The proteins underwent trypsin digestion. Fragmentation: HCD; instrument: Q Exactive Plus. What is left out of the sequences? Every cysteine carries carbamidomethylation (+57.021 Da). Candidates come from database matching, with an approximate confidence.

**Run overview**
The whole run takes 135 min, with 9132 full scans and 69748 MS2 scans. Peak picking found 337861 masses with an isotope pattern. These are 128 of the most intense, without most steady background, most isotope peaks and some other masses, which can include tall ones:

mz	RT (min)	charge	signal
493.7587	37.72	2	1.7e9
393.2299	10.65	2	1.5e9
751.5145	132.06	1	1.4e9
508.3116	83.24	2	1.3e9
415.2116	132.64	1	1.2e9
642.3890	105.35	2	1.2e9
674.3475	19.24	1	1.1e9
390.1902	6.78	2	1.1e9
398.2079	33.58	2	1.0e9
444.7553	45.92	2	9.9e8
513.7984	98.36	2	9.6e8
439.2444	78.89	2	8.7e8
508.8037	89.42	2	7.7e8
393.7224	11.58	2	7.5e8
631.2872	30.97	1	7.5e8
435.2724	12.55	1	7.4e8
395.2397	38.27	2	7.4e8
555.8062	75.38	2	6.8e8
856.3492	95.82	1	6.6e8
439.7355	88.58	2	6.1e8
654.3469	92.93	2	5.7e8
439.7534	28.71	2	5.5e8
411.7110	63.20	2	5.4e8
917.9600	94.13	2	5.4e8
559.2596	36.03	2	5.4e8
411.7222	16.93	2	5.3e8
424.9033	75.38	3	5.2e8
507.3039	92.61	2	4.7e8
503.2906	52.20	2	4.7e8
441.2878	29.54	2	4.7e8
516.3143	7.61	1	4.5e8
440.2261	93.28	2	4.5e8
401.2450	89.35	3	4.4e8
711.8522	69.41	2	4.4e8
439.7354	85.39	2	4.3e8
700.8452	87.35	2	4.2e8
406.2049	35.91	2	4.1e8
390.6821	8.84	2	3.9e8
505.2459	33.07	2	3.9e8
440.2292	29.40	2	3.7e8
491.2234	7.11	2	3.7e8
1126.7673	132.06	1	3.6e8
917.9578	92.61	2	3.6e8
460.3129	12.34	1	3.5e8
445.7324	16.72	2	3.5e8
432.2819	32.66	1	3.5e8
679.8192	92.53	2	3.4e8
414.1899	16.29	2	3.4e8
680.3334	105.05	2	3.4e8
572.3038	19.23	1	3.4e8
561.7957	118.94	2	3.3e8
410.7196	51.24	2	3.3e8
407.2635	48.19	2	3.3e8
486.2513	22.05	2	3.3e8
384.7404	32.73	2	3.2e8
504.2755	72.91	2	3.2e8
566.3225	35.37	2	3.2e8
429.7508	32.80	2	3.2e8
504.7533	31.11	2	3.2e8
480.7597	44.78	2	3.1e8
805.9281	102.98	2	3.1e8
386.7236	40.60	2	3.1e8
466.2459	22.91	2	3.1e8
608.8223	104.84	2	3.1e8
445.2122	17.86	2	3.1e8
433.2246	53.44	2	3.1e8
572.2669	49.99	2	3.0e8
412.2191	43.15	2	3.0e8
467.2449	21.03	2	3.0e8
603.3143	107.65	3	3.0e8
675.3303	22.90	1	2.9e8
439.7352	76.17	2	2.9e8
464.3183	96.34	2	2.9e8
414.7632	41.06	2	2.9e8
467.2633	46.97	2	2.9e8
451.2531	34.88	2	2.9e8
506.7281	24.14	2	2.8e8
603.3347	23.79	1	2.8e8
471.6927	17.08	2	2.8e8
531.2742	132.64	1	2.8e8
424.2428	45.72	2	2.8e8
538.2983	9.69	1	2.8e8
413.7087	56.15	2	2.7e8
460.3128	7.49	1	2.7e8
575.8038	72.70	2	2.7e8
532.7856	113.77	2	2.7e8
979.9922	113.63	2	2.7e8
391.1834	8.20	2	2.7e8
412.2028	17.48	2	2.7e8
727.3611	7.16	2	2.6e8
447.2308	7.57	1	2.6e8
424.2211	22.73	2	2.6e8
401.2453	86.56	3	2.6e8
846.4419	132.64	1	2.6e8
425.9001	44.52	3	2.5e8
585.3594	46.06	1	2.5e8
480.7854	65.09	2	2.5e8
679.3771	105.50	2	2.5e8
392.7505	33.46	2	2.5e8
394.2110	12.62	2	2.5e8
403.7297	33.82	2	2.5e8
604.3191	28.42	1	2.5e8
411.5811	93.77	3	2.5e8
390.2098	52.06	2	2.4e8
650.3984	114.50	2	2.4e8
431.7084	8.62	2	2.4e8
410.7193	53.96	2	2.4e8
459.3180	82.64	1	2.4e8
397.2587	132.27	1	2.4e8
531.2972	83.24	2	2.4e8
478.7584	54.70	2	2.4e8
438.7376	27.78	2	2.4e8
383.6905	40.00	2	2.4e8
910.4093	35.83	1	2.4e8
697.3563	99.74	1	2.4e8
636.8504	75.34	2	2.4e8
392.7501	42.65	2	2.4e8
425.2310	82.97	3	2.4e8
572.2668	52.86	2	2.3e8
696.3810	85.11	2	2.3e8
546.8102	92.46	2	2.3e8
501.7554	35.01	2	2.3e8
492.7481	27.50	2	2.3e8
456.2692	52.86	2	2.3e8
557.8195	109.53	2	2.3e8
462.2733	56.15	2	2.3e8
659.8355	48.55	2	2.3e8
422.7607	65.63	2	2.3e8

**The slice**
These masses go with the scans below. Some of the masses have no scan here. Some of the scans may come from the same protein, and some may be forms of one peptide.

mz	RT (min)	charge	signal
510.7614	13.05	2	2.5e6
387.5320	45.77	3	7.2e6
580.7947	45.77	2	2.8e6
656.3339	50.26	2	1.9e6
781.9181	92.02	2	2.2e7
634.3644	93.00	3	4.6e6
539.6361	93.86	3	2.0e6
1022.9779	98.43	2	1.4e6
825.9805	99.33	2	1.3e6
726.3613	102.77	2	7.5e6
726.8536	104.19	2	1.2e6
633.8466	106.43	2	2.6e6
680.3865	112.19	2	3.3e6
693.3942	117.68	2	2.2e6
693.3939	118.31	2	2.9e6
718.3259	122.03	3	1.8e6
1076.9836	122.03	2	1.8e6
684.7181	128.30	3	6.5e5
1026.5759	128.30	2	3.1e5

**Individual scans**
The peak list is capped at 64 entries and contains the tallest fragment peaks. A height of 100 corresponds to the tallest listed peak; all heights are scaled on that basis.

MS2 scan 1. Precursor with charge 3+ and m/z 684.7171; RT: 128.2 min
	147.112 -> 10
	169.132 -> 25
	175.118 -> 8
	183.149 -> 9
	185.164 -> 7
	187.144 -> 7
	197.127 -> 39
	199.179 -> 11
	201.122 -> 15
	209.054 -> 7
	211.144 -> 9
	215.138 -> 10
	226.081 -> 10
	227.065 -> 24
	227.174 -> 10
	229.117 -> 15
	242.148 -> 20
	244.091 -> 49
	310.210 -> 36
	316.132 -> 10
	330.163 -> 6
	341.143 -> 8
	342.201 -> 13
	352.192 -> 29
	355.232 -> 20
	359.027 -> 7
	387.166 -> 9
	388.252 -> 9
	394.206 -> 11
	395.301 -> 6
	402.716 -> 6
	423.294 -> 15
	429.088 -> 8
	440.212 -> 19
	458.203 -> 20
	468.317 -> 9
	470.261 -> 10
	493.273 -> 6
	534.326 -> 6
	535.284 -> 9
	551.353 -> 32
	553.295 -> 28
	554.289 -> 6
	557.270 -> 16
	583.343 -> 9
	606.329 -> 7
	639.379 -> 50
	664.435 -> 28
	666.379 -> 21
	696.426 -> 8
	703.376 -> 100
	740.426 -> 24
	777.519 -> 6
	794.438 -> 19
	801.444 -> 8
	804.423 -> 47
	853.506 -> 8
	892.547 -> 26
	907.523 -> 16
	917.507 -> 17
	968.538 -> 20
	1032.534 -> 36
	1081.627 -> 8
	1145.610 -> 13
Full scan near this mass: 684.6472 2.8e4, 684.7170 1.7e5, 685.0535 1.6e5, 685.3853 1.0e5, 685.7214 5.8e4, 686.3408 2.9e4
Possible sequences:
* DQPVILQLLDITPAM[Oxidation]AAVK (0.99)
Interpreted peaks: y1 147.112, int PV-CO 169.132, int IT-CO 187.144, int PV 197.127, int IL-CO 199.179, int LD-CO 201.122, int IT 215.138, b2-H2O 226.081, b2-NH3 227.065, int IL 227.174, int LD 229.117, int LQ 242.148, b2 244.091, int PVI 310.210, int PAM[Oxidation] 316.132, int DIT 330.163, b3 341.143, int LLD 342.201, y7^2+ 352.192, int ILQ 355.232, int PAM[Oxidation]A 387.166, y4 388.252, y8-NH3^2+ 394.206, y8^2+ 402.716, int PVIL 423.294, b4 440.212, int PAM[Oxidation]AA 458.203, int ILQL 468.317, int QLLD 470.261, y5 535.284, int PVILQ 551.353, b5 553.295, int PAM[Oxidation]AAV 557.270, y6 606.329, y7-CH4SO 639.379, int PVILQL 664.435, b6 666.379, y7 703.376, y8-CH4SO 740.426, b7 794.438, y8 804.423, y9-CH4SO 853.506, b8 907.523, y9 917.507, y10-CH4SO 968.538, y10 1032.534, y11 1145.610

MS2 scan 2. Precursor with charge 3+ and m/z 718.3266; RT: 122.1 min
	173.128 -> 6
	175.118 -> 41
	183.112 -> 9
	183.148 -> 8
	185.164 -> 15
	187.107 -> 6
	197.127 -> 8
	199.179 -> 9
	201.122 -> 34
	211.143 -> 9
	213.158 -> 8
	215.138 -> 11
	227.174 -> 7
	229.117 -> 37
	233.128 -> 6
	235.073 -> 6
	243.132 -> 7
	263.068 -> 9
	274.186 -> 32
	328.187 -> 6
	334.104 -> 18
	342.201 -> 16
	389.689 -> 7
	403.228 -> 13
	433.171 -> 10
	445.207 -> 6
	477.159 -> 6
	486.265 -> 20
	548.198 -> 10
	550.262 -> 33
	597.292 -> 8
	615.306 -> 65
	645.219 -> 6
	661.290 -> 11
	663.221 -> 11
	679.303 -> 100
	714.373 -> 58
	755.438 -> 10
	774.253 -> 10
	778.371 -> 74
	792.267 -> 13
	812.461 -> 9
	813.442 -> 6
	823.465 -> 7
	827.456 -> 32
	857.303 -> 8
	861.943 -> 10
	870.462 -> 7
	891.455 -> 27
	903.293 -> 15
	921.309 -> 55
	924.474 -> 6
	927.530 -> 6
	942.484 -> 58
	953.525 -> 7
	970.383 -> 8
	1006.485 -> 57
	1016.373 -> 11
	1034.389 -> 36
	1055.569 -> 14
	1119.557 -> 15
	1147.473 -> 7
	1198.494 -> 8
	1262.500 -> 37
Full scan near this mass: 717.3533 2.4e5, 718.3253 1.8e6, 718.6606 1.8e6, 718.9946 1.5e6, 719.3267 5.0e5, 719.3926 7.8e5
Possible sequences:
* SDMVDDEELLDLVEM[Oxidation]EVR (0.99)
Interpreted peaks: y1 175.118, int LV-CO 185.164, int LL-CO 199.179, int LD-CO 201.122, int LV 213.158, int EL-CO 215.138, int LL 227.174, int LD 229.117, int EL 243.132, y2 274.186, int DLV 328.187, b3 334.104, int LLD 342.201, y6^2+ 389.689, y3 403.228, b4 433.171, y4-CH4SO 486.265, b5 548.198, y4 550.262, y5-CH4SO 615.306, b6-H2O 645.219, y5-H2O 661.290, b6 663.221, y5 679.303, y6-CH4SO 714.373, b7-H2O 774.253, y6 778.371, b7 792.267, y7-CH4SO 827.456, y7 891.455, b8-H2O 903.293, b8 921.309, y8-CH4SO 942.484, y8 1006.485, b9-H2O 1016.373, b9 1034.389, y9-CH4SO 1055.569, y9 1119.557, b10 1147.473, b11 1262.500

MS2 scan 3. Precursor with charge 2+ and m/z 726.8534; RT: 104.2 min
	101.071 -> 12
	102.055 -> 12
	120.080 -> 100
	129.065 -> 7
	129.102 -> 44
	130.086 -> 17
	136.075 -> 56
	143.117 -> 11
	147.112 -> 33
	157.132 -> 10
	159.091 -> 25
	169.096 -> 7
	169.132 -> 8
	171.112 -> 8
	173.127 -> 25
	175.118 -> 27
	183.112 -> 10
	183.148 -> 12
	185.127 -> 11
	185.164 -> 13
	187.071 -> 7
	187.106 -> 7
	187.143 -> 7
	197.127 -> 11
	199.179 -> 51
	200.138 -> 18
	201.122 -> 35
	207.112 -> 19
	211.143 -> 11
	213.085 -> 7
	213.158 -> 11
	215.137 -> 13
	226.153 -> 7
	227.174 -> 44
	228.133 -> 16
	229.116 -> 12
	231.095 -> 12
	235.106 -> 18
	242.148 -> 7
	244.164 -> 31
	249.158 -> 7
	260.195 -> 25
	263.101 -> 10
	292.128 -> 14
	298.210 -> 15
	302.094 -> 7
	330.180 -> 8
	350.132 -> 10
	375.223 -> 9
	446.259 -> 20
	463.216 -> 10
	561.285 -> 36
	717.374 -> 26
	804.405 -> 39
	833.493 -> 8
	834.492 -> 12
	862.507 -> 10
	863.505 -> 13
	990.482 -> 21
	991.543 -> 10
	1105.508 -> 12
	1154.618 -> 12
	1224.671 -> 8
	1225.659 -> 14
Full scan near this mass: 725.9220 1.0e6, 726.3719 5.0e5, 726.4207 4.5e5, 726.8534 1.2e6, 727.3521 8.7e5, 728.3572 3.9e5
Possible sequences:
* LSFDWSGVDAN[Deamidated]LK (0.99)
Interpreted peaks: immonium F 120.080, y1-H2O 129.102, y1-NH3 130.086, y1 147.112, immonium W 159.091, a2 173.127, b2-H2O 183.112, b2 201.122, y2 260.195, int DAN[Deamidated] 302.094, b3-H2O 330.180, int SFD 350.132, y3 375.223, y4 446.259, b4 463.216, y5 561.285, y7 717.374, y8 804.405, y9 990.482, y10 1105.508

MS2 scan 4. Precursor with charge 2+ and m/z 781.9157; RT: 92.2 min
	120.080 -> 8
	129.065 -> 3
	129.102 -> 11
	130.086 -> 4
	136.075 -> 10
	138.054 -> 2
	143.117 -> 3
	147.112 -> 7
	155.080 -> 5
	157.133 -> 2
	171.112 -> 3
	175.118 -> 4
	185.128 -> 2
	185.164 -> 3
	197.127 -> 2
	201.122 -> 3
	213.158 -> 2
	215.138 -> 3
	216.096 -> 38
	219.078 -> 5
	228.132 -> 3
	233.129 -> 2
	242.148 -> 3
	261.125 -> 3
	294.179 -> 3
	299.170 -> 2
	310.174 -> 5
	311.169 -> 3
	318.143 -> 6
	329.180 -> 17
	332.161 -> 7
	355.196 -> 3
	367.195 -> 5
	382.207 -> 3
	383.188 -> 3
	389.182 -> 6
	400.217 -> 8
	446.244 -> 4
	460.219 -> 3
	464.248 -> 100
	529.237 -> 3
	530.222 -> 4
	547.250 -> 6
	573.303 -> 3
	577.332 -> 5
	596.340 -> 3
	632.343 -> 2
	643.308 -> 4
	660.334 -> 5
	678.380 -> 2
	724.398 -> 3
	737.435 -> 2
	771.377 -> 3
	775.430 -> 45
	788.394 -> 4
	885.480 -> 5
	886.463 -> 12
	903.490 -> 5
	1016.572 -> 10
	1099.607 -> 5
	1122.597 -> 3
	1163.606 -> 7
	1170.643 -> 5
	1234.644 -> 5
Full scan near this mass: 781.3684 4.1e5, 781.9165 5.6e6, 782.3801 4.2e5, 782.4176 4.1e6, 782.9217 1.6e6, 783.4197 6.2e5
Possible sequences:
* TNLAM[Oxidation]LQPTIPGYK (0.99)
Interpreted peaks: y1-H2O 129.102, y1-NH3 130.086, immonium Y 136.075, y1 147.112, int PG 155.080, int LA-CO 157.133, int LA 185.128, int TI-H2O 197.127, int TI 215.138, b2 216.096, int AM[Oxidation] 219.078, int NL 228.132, int M[Oxidation]L-CO 233.129, int LQ 242.148, int M[Oxidation]L 261.125, int NLA 299.170, y2 310.174, b3-H2O 311.169, int PGY 318.143, b3 329.180, int LAM[Oxidation] 332.161, y3 367.195, b4-H2O 382.207, b4-NH3 383.188, int M[Oxidation]LQ 389.182, b4 400.217, int AM[Oxidation]LQ 460.219, y4 464.248, b5-H2O 529.237, b5-NH3 530.222, b5 547.250, y10-H2O^2+ 573.303, y5 577.332, b6-CH4SO 596.340, a6 632.343, b6-NH3 643.308, b6 660.334, y6 678.380, b7-CH4SO 724.398, y7 775.430, b7 788.394, y8-H2O 885.480, y8-NH3 886.463, y8 903.490, y9 1016.572, y10-CH4SO 1099.607, y10 1163.606, y11-CH4SO 1170.643, y11 1234.644

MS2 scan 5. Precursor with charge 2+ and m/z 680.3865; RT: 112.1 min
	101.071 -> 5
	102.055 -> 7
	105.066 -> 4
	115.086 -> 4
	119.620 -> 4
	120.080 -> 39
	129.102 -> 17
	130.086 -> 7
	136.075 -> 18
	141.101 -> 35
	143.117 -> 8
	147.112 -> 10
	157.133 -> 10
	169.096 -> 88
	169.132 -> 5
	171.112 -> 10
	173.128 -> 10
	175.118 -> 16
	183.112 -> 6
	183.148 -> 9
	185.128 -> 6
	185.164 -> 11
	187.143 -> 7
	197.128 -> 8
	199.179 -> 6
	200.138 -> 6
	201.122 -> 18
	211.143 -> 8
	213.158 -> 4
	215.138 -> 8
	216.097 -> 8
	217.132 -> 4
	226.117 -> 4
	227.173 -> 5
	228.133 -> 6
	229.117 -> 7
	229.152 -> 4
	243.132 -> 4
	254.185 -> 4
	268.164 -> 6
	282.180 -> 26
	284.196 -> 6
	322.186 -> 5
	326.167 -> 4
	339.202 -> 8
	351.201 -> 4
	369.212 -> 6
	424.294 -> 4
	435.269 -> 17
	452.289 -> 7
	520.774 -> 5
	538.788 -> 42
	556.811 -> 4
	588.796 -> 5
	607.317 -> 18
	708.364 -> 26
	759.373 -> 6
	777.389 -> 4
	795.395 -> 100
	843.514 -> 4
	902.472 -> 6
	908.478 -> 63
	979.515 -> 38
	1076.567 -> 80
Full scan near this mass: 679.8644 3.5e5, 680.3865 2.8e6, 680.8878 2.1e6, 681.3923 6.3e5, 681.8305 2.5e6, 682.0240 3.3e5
Possible sequences:
* LGIPAISTGDIFR (0.99)
Interpreted peaks: immonium F 120.080, int PA-CO 141.101, a2 143.117, int AI-CO 157.133, int PA 169.096, b2 171.112, int IS-CO 173.128, y1 175.118, int IS-H2O 183.112, int IP-CO 183.148, int AI 185.128, int IS 201.122, int IP 211.143, int DI 229.117, int GIP 268.164, int IPA 282.180, b3 284.196, y2 322.186, int GIPA 339.202, int PAIS 369.212, y3 435.269, b5 452.289, y10^2+ 538.788, y5 607.317, y6 708.364, y7-H2O 777.389, y7 795.395, y8 908.478, y9 979.515, y10 1076.567

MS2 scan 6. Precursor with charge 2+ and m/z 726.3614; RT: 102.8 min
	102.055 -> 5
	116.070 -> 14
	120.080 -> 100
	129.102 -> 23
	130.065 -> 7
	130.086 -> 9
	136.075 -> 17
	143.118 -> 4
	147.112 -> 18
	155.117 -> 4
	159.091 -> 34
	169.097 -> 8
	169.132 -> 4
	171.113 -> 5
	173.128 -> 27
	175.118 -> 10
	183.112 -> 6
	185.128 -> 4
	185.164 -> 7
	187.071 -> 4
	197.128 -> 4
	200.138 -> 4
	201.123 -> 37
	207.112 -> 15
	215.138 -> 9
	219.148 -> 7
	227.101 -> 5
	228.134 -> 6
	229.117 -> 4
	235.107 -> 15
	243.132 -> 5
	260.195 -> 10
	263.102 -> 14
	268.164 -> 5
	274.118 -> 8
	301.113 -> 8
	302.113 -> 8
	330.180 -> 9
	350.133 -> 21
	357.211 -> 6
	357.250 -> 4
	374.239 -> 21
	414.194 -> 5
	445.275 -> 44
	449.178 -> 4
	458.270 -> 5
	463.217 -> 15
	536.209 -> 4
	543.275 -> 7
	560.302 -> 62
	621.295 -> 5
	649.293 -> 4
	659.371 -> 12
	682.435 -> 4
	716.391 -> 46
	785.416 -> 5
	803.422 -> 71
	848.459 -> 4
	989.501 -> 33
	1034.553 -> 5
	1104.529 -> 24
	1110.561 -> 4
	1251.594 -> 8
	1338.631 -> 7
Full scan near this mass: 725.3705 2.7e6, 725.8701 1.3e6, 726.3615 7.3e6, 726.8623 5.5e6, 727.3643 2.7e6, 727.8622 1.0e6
Relative to scan 3, this peptide measures about 0.98 Da lighter. Recurring here: that scan's b2, b4, y1 and y2. Shifted by that mass: that scan's y3 to 374.239, y4 to 445.275, y5 to 560.302, y7 to 716.391, y8 to 803.422.
Possible sequences:
* LSFDWSGVDANLK (0.99)
Interpreted peaks: immonium F 120.080, y1-H2O 129.102, y1-NH3 130.086, y1 147.112, immonium W 159.091, a2 173.128, b2-H2O 183.112, int DA 187.071, int NL-CO 200.138, b2 201.123, int SF-CO 207.112, int NL 228.134, int SF 235.107, y2 260.195, int FD 263.102, int WS 274.118, int DAN 301.113, int DW 302.113, b3-H2O 330.180, int SFD 350.133, y3-NH3 357.211, y3 374.239, int DANL 414.194, y4 445.275, int FDW 449.178, b4 463.217, int SFDW 536.209, y5-NH3 543.275, y5 560.302, b5 649.293, y6 659.371, y7 716.391, y8-H2O 785.416, y8 803.422, y9 989.501, y10 1104.529, y11 1251.594, y12 1338.631

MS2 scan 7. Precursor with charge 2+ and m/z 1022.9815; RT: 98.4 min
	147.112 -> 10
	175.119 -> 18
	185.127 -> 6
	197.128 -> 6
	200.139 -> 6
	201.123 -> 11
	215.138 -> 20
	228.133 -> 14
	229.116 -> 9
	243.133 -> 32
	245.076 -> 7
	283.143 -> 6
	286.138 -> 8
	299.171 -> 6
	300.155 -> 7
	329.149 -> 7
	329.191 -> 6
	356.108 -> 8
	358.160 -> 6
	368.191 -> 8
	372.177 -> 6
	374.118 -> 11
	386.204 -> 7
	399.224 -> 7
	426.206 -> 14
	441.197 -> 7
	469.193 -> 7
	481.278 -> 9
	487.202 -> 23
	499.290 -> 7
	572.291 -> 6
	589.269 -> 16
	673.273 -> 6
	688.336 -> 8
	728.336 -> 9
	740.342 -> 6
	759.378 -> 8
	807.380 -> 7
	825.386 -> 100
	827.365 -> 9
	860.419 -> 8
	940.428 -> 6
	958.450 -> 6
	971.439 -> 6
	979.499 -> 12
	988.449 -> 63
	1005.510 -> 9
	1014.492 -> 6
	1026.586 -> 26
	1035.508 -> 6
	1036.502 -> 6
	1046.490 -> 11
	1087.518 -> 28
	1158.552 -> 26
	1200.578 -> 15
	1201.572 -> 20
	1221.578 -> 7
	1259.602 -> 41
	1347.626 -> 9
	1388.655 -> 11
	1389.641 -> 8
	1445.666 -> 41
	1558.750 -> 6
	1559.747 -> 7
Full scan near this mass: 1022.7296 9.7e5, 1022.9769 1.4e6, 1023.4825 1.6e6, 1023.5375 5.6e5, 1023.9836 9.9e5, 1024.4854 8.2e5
Possible sequences:
* IEEDLGETAVYPGRDAFY (0.99)
Interpreted peaks: int DL-CO 201.123, a2 215.138, int DL 229.116, b2 243.133, int ED 245.076, int DLG 286.138, int LGE 300.155, y2 329.149, int EED-H2O 356.108, int EDL 358.160, b3 372.177, int EED 374.118, int PGRD 426.206, b4-H2O 469.193, b4 487.202, y6 728.336, y7-H2O 807.380, y7 825.386, b9-H2O 940.428, y8 988.449, y9 1087.518, y10 1158.552, y11 1259.602, y12 1388.655, y13 1445.666, y14 1558.750, y14 isotope 1559.747

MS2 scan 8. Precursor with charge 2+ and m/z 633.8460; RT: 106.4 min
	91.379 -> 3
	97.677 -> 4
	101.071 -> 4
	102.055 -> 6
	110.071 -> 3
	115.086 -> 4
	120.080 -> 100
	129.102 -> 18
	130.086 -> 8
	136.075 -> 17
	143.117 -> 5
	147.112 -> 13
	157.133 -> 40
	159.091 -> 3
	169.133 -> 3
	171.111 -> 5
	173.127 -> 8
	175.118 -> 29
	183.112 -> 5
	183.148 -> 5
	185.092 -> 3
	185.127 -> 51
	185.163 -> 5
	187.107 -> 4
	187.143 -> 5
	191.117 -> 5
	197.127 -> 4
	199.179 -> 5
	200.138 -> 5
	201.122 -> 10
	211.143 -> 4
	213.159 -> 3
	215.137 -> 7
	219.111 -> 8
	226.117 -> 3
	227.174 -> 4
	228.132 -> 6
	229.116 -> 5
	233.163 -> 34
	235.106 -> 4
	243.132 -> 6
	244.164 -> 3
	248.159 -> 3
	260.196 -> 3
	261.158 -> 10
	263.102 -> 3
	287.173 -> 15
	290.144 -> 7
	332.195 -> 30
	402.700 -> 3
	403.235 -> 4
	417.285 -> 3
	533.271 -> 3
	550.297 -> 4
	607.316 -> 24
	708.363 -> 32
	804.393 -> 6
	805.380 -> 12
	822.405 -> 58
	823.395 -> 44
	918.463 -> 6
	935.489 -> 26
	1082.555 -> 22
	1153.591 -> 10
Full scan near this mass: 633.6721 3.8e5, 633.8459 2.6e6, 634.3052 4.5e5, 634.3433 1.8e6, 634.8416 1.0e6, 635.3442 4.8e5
Possible sequences:
* IAFINTGFLDR (0.99)
Interpreted peaks: immonium F 120.080, a2 157.133, y1 175.118, b2 185.127, int AF-CO 191.117, int IN-CO 200.138, int LD-CO 201.122, int AF 219.111, int IN 228.132, int LD 229.116, int FI-CO 233.163, int FI 261.158, y2 290.144, b3 332.195, y7-H2O^2+ 402.700, y4-NH3 533.271, y4 550.297, y5 607.316, y6 708.363, y7-H2O 804.393, y7-NH3 805.380, y7 822.405, y8-NH3 918.463, y8 935.489, y9 1082.555, y10 1153.591

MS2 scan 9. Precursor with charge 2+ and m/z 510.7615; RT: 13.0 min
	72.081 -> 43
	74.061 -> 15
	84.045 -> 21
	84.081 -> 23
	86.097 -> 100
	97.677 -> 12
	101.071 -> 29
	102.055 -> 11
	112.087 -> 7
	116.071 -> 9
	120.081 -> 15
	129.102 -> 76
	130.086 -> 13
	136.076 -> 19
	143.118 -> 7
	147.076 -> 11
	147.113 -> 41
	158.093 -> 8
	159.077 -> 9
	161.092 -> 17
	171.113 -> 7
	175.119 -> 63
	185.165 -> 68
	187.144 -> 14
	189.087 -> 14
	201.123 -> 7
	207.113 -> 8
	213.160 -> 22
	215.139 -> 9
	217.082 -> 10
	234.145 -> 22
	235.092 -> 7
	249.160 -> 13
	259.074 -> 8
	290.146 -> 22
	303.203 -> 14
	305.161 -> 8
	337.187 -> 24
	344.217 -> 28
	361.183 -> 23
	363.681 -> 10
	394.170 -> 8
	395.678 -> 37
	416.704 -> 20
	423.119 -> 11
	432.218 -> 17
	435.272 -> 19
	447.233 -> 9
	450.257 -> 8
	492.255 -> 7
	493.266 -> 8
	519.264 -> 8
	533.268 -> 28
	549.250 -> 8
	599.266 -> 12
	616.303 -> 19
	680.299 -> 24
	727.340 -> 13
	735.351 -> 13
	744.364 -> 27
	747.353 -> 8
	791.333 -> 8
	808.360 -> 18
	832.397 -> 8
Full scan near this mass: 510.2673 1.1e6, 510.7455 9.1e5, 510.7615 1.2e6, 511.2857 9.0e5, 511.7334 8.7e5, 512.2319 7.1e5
Possible sequences:
* LVQM[Oxidation]TAADR (0.99)
Interpreted peaks: immonium V 72.081, immonium T 74.061, immonium Q-NH3 84.045, immonium L/I 86.097, immonium Q 101.071, immonium R-NH3 112.087, y1-NH3 158.093, y1 175.119, a2 185.165, b2 213.160, y2 290.146, y3 361.183, y7-H2O^2+ 395.678, y4 432.218, y5 533.268, y6-CH4SO 616.303, y6 680.299, y7-CH4SO 744.364, y7-NH3 791.333, y7 808.360

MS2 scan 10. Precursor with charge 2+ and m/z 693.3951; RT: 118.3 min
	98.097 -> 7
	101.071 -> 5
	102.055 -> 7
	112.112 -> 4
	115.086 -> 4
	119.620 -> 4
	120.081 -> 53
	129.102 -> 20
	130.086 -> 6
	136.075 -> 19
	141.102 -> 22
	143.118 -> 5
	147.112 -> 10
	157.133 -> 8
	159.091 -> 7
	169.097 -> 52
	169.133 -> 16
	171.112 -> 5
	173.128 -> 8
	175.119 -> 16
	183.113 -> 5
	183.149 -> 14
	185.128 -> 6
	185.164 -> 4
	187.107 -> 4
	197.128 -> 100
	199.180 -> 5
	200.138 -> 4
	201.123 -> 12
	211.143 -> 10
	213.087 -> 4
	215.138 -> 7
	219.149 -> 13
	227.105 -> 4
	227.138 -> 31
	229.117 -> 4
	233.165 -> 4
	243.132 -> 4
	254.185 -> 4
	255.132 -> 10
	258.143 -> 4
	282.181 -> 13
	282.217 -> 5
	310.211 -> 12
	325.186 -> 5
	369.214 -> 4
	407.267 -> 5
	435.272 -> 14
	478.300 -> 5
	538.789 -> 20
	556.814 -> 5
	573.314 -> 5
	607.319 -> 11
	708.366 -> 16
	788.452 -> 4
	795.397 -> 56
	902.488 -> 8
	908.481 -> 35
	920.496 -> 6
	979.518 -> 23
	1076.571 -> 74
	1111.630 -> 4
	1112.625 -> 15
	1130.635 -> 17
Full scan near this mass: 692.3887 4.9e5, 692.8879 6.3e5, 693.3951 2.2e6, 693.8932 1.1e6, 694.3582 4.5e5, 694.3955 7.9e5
Relative to scan 5, this peptide measures about 26.02 Da heavier. Shared peaks include that scan's y3, y5, y6, y7, y8, y9, y10 and y10^2+. Shifted by that mass: scan 5's b2 to 197.128, b3 to 310.211, b5 to 478.300.
Possible sequences:
* [Delta:H(2)C(2)]-LGIPAISTGDIFR (0.85)
Interpreted peaks: a1 112.112, immonium F 120.081, int PA-CO 141.102, int GI-CO 143.118, int AI-CO 157.133, int PA 169.097, a2 169.133, int GI 171.112, int IS-CO 173.128, y1 175.119, int IS-H2O 183.113, int IP-CO 183.149, int AI 185.128, b2 197.128, int IS 201.123, int IP 211.143, int DI 229.117, int IPA 282.181, a3 282.217, b3 310.211, int PAIS 369.214, b4 407.267, y3 435.272, b5 478.300, y10^2+ 538.789, y5 607.319, y6 708.366, y7 795.397, y8 908.481, y9 979.518, y10 1076.571

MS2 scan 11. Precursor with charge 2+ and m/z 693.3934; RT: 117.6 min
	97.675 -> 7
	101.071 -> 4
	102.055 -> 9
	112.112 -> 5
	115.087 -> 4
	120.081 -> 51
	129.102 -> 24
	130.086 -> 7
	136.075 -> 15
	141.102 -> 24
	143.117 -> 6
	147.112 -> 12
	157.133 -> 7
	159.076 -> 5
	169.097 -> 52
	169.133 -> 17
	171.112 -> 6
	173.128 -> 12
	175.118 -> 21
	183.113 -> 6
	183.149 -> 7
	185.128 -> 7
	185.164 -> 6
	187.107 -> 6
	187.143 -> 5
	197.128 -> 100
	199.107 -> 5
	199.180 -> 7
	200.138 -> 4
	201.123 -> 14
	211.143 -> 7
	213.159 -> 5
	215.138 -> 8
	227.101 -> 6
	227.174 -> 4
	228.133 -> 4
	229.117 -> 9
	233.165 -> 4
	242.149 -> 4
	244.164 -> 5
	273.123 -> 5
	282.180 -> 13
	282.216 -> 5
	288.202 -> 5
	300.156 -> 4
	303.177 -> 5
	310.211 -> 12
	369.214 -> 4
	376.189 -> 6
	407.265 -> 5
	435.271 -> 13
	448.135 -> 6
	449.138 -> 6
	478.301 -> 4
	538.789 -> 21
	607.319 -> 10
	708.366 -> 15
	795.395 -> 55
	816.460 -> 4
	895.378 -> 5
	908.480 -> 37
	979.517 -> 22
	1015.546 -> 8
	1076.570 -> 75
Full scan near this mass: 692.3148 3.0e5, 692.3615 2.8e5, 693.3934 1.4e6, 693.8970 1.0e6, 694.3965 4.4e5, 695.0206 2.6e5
Same precursor as scan 10. The peaks in common include scan 10's y3, y5, y6, y7, y8, y9, y10 and y10^2+.
Possible sequences:
* [Delta:H(2)C(2)]-LGIPAISTGDIFR (0.85)
Interpreted peaks: a1 112.112, immonium F 120.081, int PA-CO 141.102, int GI-CO 143.117, int AI-CO 157.133, int TG 159.076, int PA 169.097, a2 169.133, int GI 171.112, int IS-CO 173.128, y1 175.118, int IS-H2O 183.113, int IP-CO 183.149, int AI 185.128, b2 197.128, int IS 201.123, int IP 211.143, int DI 229.117, int IPA 282.180, a3 282.216, b3 310.211, int PAIS 369.214, b4 407.265, y3 435.271, b5 478.301, y10^2+ 538.789, y5 607.319, y6 708.366, y7 795.395, y8 908.480, y9 979.517, y10 1076.570

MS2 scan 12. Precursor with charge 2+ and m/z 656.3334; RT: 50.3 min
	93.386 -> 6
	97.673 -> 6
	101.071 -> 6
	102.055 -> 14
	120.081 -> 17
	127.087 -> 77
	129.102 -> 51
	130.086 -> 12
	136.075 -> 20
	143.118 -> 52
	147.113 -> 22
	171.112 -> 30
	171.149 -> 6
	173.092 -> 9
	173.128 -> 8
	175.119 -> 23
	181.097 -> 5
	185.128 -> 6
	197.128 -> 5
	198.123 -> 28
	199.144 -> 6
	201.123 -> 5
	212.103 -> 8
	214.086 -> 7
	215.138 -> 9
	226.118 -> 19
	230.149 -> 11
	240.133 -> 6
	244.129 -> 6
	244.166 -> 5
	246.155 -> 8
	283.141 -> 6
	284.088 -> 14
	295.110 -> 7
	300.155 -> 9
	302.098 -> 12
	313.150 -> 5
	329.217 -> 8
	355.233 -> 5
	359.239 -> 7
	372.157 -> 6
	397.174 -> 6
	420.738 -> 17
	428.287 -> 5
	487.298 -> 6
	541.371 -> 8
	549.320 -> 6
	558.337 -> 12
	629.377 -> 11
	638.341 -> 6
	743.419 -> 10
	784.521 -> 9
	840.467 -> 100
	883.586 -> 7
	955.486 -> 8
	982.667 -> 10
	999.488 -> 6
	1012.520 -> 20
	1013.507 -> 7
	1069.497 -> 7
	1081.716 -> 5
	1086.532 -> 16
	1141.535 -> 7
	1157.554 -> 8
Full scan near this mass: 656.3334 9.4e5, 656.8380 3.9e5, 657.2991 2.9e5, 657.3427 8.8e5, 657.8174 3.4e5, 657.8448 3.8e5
Possible sequences:
* GLEGDPNAAQLAR (0.99)
Interpreted peaks: immonium Q 101.071, immonium E 102.055, a2 143.118, b2 171.112, y1 175.119, y2 246.155, int PNA 283.141, int EGD-H2O 284.088, b3 300.155, int EGD 302.098, y3 359.239, y8^2+ 420.738, y4 487.298, y5 558.337, y6 629.377, y7 743.419, y8 840.467, y9 955.486, y10 1012.520

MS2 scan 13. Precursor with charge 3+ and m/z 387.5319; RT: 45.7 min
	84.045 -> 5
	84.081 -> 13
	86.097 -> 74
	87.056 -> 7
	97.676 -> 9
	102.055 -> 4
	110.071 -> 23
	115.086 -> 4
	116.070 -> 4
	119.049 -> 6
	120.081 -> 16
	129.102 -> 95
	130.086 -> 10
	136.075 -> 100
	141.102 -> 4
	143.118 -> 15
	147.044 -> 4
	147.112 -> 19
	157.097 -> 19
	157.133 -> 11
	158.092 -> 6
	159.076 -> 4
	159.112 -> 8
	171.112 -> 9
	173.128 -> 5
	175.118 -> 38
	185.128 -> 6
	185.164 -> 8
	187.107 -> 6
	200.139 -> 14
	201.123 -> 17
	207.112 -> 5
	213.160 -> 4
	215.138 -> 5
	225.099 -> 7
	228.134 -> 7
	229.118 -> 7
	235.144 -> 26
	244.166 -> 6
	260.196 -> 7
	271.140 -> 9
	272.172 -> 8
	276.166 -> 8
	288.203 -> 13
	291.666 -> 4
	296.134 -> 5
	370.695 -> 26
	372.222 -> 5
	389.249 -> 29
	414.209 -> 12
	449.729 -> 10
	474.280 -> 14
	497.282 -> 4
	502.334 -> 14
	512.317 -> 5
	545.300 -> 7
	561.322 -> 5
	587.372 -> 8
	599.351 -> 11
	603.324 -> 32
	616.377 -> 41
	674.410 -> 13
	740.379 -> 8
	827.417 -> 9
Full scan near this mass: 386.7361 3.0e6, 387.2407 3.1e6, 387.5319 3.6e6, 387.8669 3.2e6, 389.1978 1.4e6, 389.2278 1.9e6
Possible sequences:
* YVASHEWLR (0.99)
Interpreted peaks: immonium E-H2O 84.045, immonium L/I 86.097, immonium E 102.055, immonium H 110.071, immonium Y 136.075, int VA-CO 143.118, y1-NH3 158.092, int AS 159.076, int VA 171.112, y1 175.118, int SH 225.099, a2 235.144, y2 288.203, int ASH 296.134, y5^2+ 370.695, y6^2+ 414.209, y7^2+ 449.729, y3 474.280, y4 603.324, y5 740.379, y6 827.417

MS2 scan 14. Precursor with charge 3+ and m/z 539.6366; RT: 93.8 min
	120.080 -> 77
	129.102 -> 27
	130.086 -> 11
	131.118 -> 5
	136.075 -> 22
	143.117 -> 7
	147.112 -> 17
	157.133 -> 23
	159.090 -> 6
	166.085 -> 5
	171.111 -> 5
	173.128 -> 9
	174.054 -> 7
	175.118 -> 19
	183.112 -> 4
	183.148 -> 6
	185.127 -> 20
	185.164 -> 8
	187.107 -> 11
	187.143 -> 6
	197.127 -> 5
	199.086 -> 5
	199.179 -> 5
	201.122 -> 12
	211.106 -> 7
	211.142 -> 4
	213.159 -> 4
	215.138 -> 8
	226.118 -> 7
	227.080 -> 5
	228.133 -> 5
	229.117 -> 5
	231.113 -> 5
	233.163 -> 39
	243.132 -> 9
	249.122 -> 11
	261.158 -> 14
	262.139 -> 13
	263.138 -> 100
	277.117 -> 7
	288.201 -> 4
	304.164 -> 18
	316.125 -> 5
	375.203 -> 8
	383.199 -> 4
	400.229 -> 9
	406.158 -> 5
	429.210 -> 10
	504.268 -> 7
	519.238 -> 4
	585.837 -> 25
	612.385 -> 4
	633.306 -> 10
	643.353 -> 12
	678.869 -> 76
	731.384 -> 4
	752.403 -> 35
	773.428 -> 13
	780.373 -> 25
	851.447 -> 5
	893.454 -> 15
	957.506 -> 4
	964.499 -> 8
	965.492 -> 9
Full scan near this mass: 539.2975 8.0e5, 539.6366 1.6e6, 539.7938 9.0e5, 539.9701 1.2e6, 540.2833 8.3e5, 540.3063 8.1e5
Possible sequences:
* LFADQIRPYIPAGR (0.95)
Interpreted peaks: immonium F 120.080, immonium Y 136.075, y1 175.118, int IP-CO 183.148, int IP 211.142, int PAG 226.118, a2 233.163, b2 261.158, y4-NH3 383.199, y4 400.229, b4-H2O 429.210, y10^2+ 585.837, y11^2+ 643.353, y12^2+ 678.869, y13^2+ 752.403, y7 773.428

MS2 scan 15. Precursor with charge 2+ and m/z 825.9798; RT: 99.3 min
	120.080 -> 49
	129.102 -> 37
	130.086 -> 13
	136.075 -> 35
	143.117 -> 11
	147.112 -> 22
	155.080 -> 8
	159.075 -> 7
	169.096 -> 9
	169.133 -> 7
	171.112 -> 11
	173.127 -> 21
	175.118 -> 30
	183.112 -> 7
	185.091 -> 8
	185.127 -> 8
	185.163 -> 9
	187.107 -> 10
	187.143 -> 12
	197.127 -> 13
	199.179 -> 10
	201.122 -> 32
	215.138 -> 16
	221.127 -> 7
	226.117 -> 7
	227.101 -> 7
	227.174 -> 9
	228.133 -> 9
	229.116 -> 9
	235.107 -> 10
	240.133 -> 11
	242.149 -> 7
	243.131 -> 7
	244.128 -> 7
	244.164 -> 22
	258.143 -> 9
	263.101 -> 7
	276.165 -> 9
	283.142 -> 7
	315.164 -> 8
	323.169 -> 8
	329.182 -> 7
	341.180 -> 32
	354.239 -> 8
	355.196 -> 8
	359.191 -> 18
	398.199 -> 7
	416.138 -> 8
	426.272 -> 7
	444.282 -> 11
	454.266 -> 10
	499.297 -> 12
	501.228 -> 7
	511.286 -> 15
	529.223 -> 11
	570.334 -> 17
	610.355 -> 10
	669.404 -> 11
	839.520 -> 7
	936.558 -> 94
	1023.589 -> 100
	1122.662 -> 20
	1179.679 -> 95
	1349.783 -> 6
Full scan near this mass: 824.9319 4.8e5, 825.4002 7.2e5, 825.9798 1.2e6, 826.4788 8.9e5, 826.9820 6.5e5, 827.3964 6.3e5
Possible sequences:
* TLSGIGVSPGLVAGPVAR (0.99)
Interpreted peaks: int GI-CO 143.117, int PG 155.080, int VS-H2O 169.096, int GI 171.112, int LS-CO 173.127, y1 175.118, int LS-H2O 183.112, int SP 185.091, int VS 187.107, a2 187.143, b2-H2O 197.127, int LS 201.122, b2 215.138, int AGP 226.117, int GIG 228.133, int LSG-H2O 240.133, int GVS 244.128, int LSG 258.143, int SGIG 315.164, b4-H2O 341.180, int SPGL 355.196, b4 359.191, b5-H2O 454.266, y5 499.297, b6-H2O 511.286, y6 570.334, b7-H2O 610.355, y7 669.404, y10 936.558, y11 1023.589, y12 1122.662, y13 1179.679, y15 1349.783

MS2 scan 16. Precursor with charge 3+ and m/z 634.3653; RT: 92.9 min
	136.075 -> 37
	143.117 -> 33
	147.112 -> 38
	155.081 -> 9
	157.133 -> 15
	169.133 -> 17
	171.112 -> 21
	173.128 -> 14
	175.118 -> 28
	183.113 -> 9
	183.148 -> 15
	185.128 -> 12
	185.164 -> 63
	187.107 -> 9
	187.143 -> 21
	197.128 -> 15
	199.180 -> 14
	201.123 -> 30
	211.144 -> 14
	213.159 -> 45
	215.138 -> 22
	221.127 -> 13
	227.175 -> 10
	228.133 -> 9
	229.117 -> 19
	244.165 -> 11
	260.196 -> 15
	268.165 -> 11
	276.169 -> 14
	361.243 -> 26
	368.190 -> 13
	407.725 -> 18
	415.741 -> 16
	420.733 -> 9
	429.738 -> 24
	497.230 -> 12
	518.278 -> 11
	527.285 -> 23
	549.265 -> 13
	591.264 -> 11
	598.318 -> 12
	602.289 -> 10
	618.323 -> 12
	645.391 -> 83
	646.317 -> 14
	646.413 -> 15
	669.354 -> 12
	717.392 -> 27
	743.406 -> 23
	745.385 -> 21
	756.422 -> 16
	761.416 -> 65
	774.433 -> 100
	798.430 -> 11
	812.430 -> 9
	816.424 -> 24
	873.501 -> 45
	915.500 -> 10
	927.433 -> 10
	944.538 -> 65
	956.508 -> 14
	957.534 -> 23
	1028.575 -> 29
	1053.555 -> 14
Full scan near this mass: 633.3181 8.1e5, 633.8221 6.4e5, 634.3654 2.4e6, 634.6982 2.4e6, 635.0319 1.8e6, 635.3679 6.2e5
Possible sequences:
* IVFKGDTPVAVEGNLTIK (0.99)
Interpreted peaks: int VA-CO 143.117, y1 147.112, int PV-CO 169.133, int VA 171.112, a2 185.164, int LT-CO 187.143, int PV 197.128, int VE-CO 201.123, b2 213.159, int LT 215.138, int NL 228.133, int VE 229.117, y2 260.196, int PVA 268.165, int FK 276.169, y3 361.243, b8-H2O^2+ 420.733, b8^2+ 429.738, y6 645.391, b7-H2O 743.406, y7-H2O 756.422, b7 761.416, y7 774.433, b16-H2O^2+ 812.430, y8 873.501, y9 944.538, b9 957.534, b10 1028.575

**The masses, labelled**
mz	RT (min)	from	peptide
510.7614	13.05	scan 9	LVQM[Oxidation]TAADR
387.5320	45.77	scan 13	YVASHEWLR
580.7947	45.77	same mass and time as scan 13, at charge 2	YVASHEWLR
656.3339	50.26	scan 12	GLEGDPNAAQLAR
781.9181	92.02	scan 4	TNLAM[Oxidation]LQPTIPGYK
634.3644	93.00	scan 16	IVFKGDTPVAVEGNLTIK
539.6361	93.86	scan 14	LFADQIRPYIPAGR
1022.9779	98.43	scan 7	IEEDLGETAVYPGRDAFY
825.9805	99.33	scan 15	TLSGIGVSPGLVAGPVAR
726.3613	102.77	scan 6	LSFDWSGVDANLK
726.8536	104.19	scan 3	LSFDWSGVDAN[Deamidated]LK
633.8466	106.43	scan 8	IAFINTGFLDR
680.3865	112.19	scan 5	LGIPAISTGDIFR
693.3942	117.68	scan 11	[Delta:H(2)C(2)]-LGIPAISTGDIFR
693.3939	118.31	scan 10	[Delta:H(2)C(2)]-LGIPAISTGDIFR
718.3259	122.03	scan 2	SDMVDDEELLDLVEM[Oxidation]EVR
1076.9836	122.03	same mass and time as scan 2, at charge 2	SDMVDDEELLDLVEM[Oxidation]EVR
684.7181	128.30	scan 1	DQPVILQLLDITPAM[Oxidation]AAVK
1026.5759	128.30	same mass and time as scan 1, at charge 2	DQPVILQLLDITPAM[Oxidation]AAVK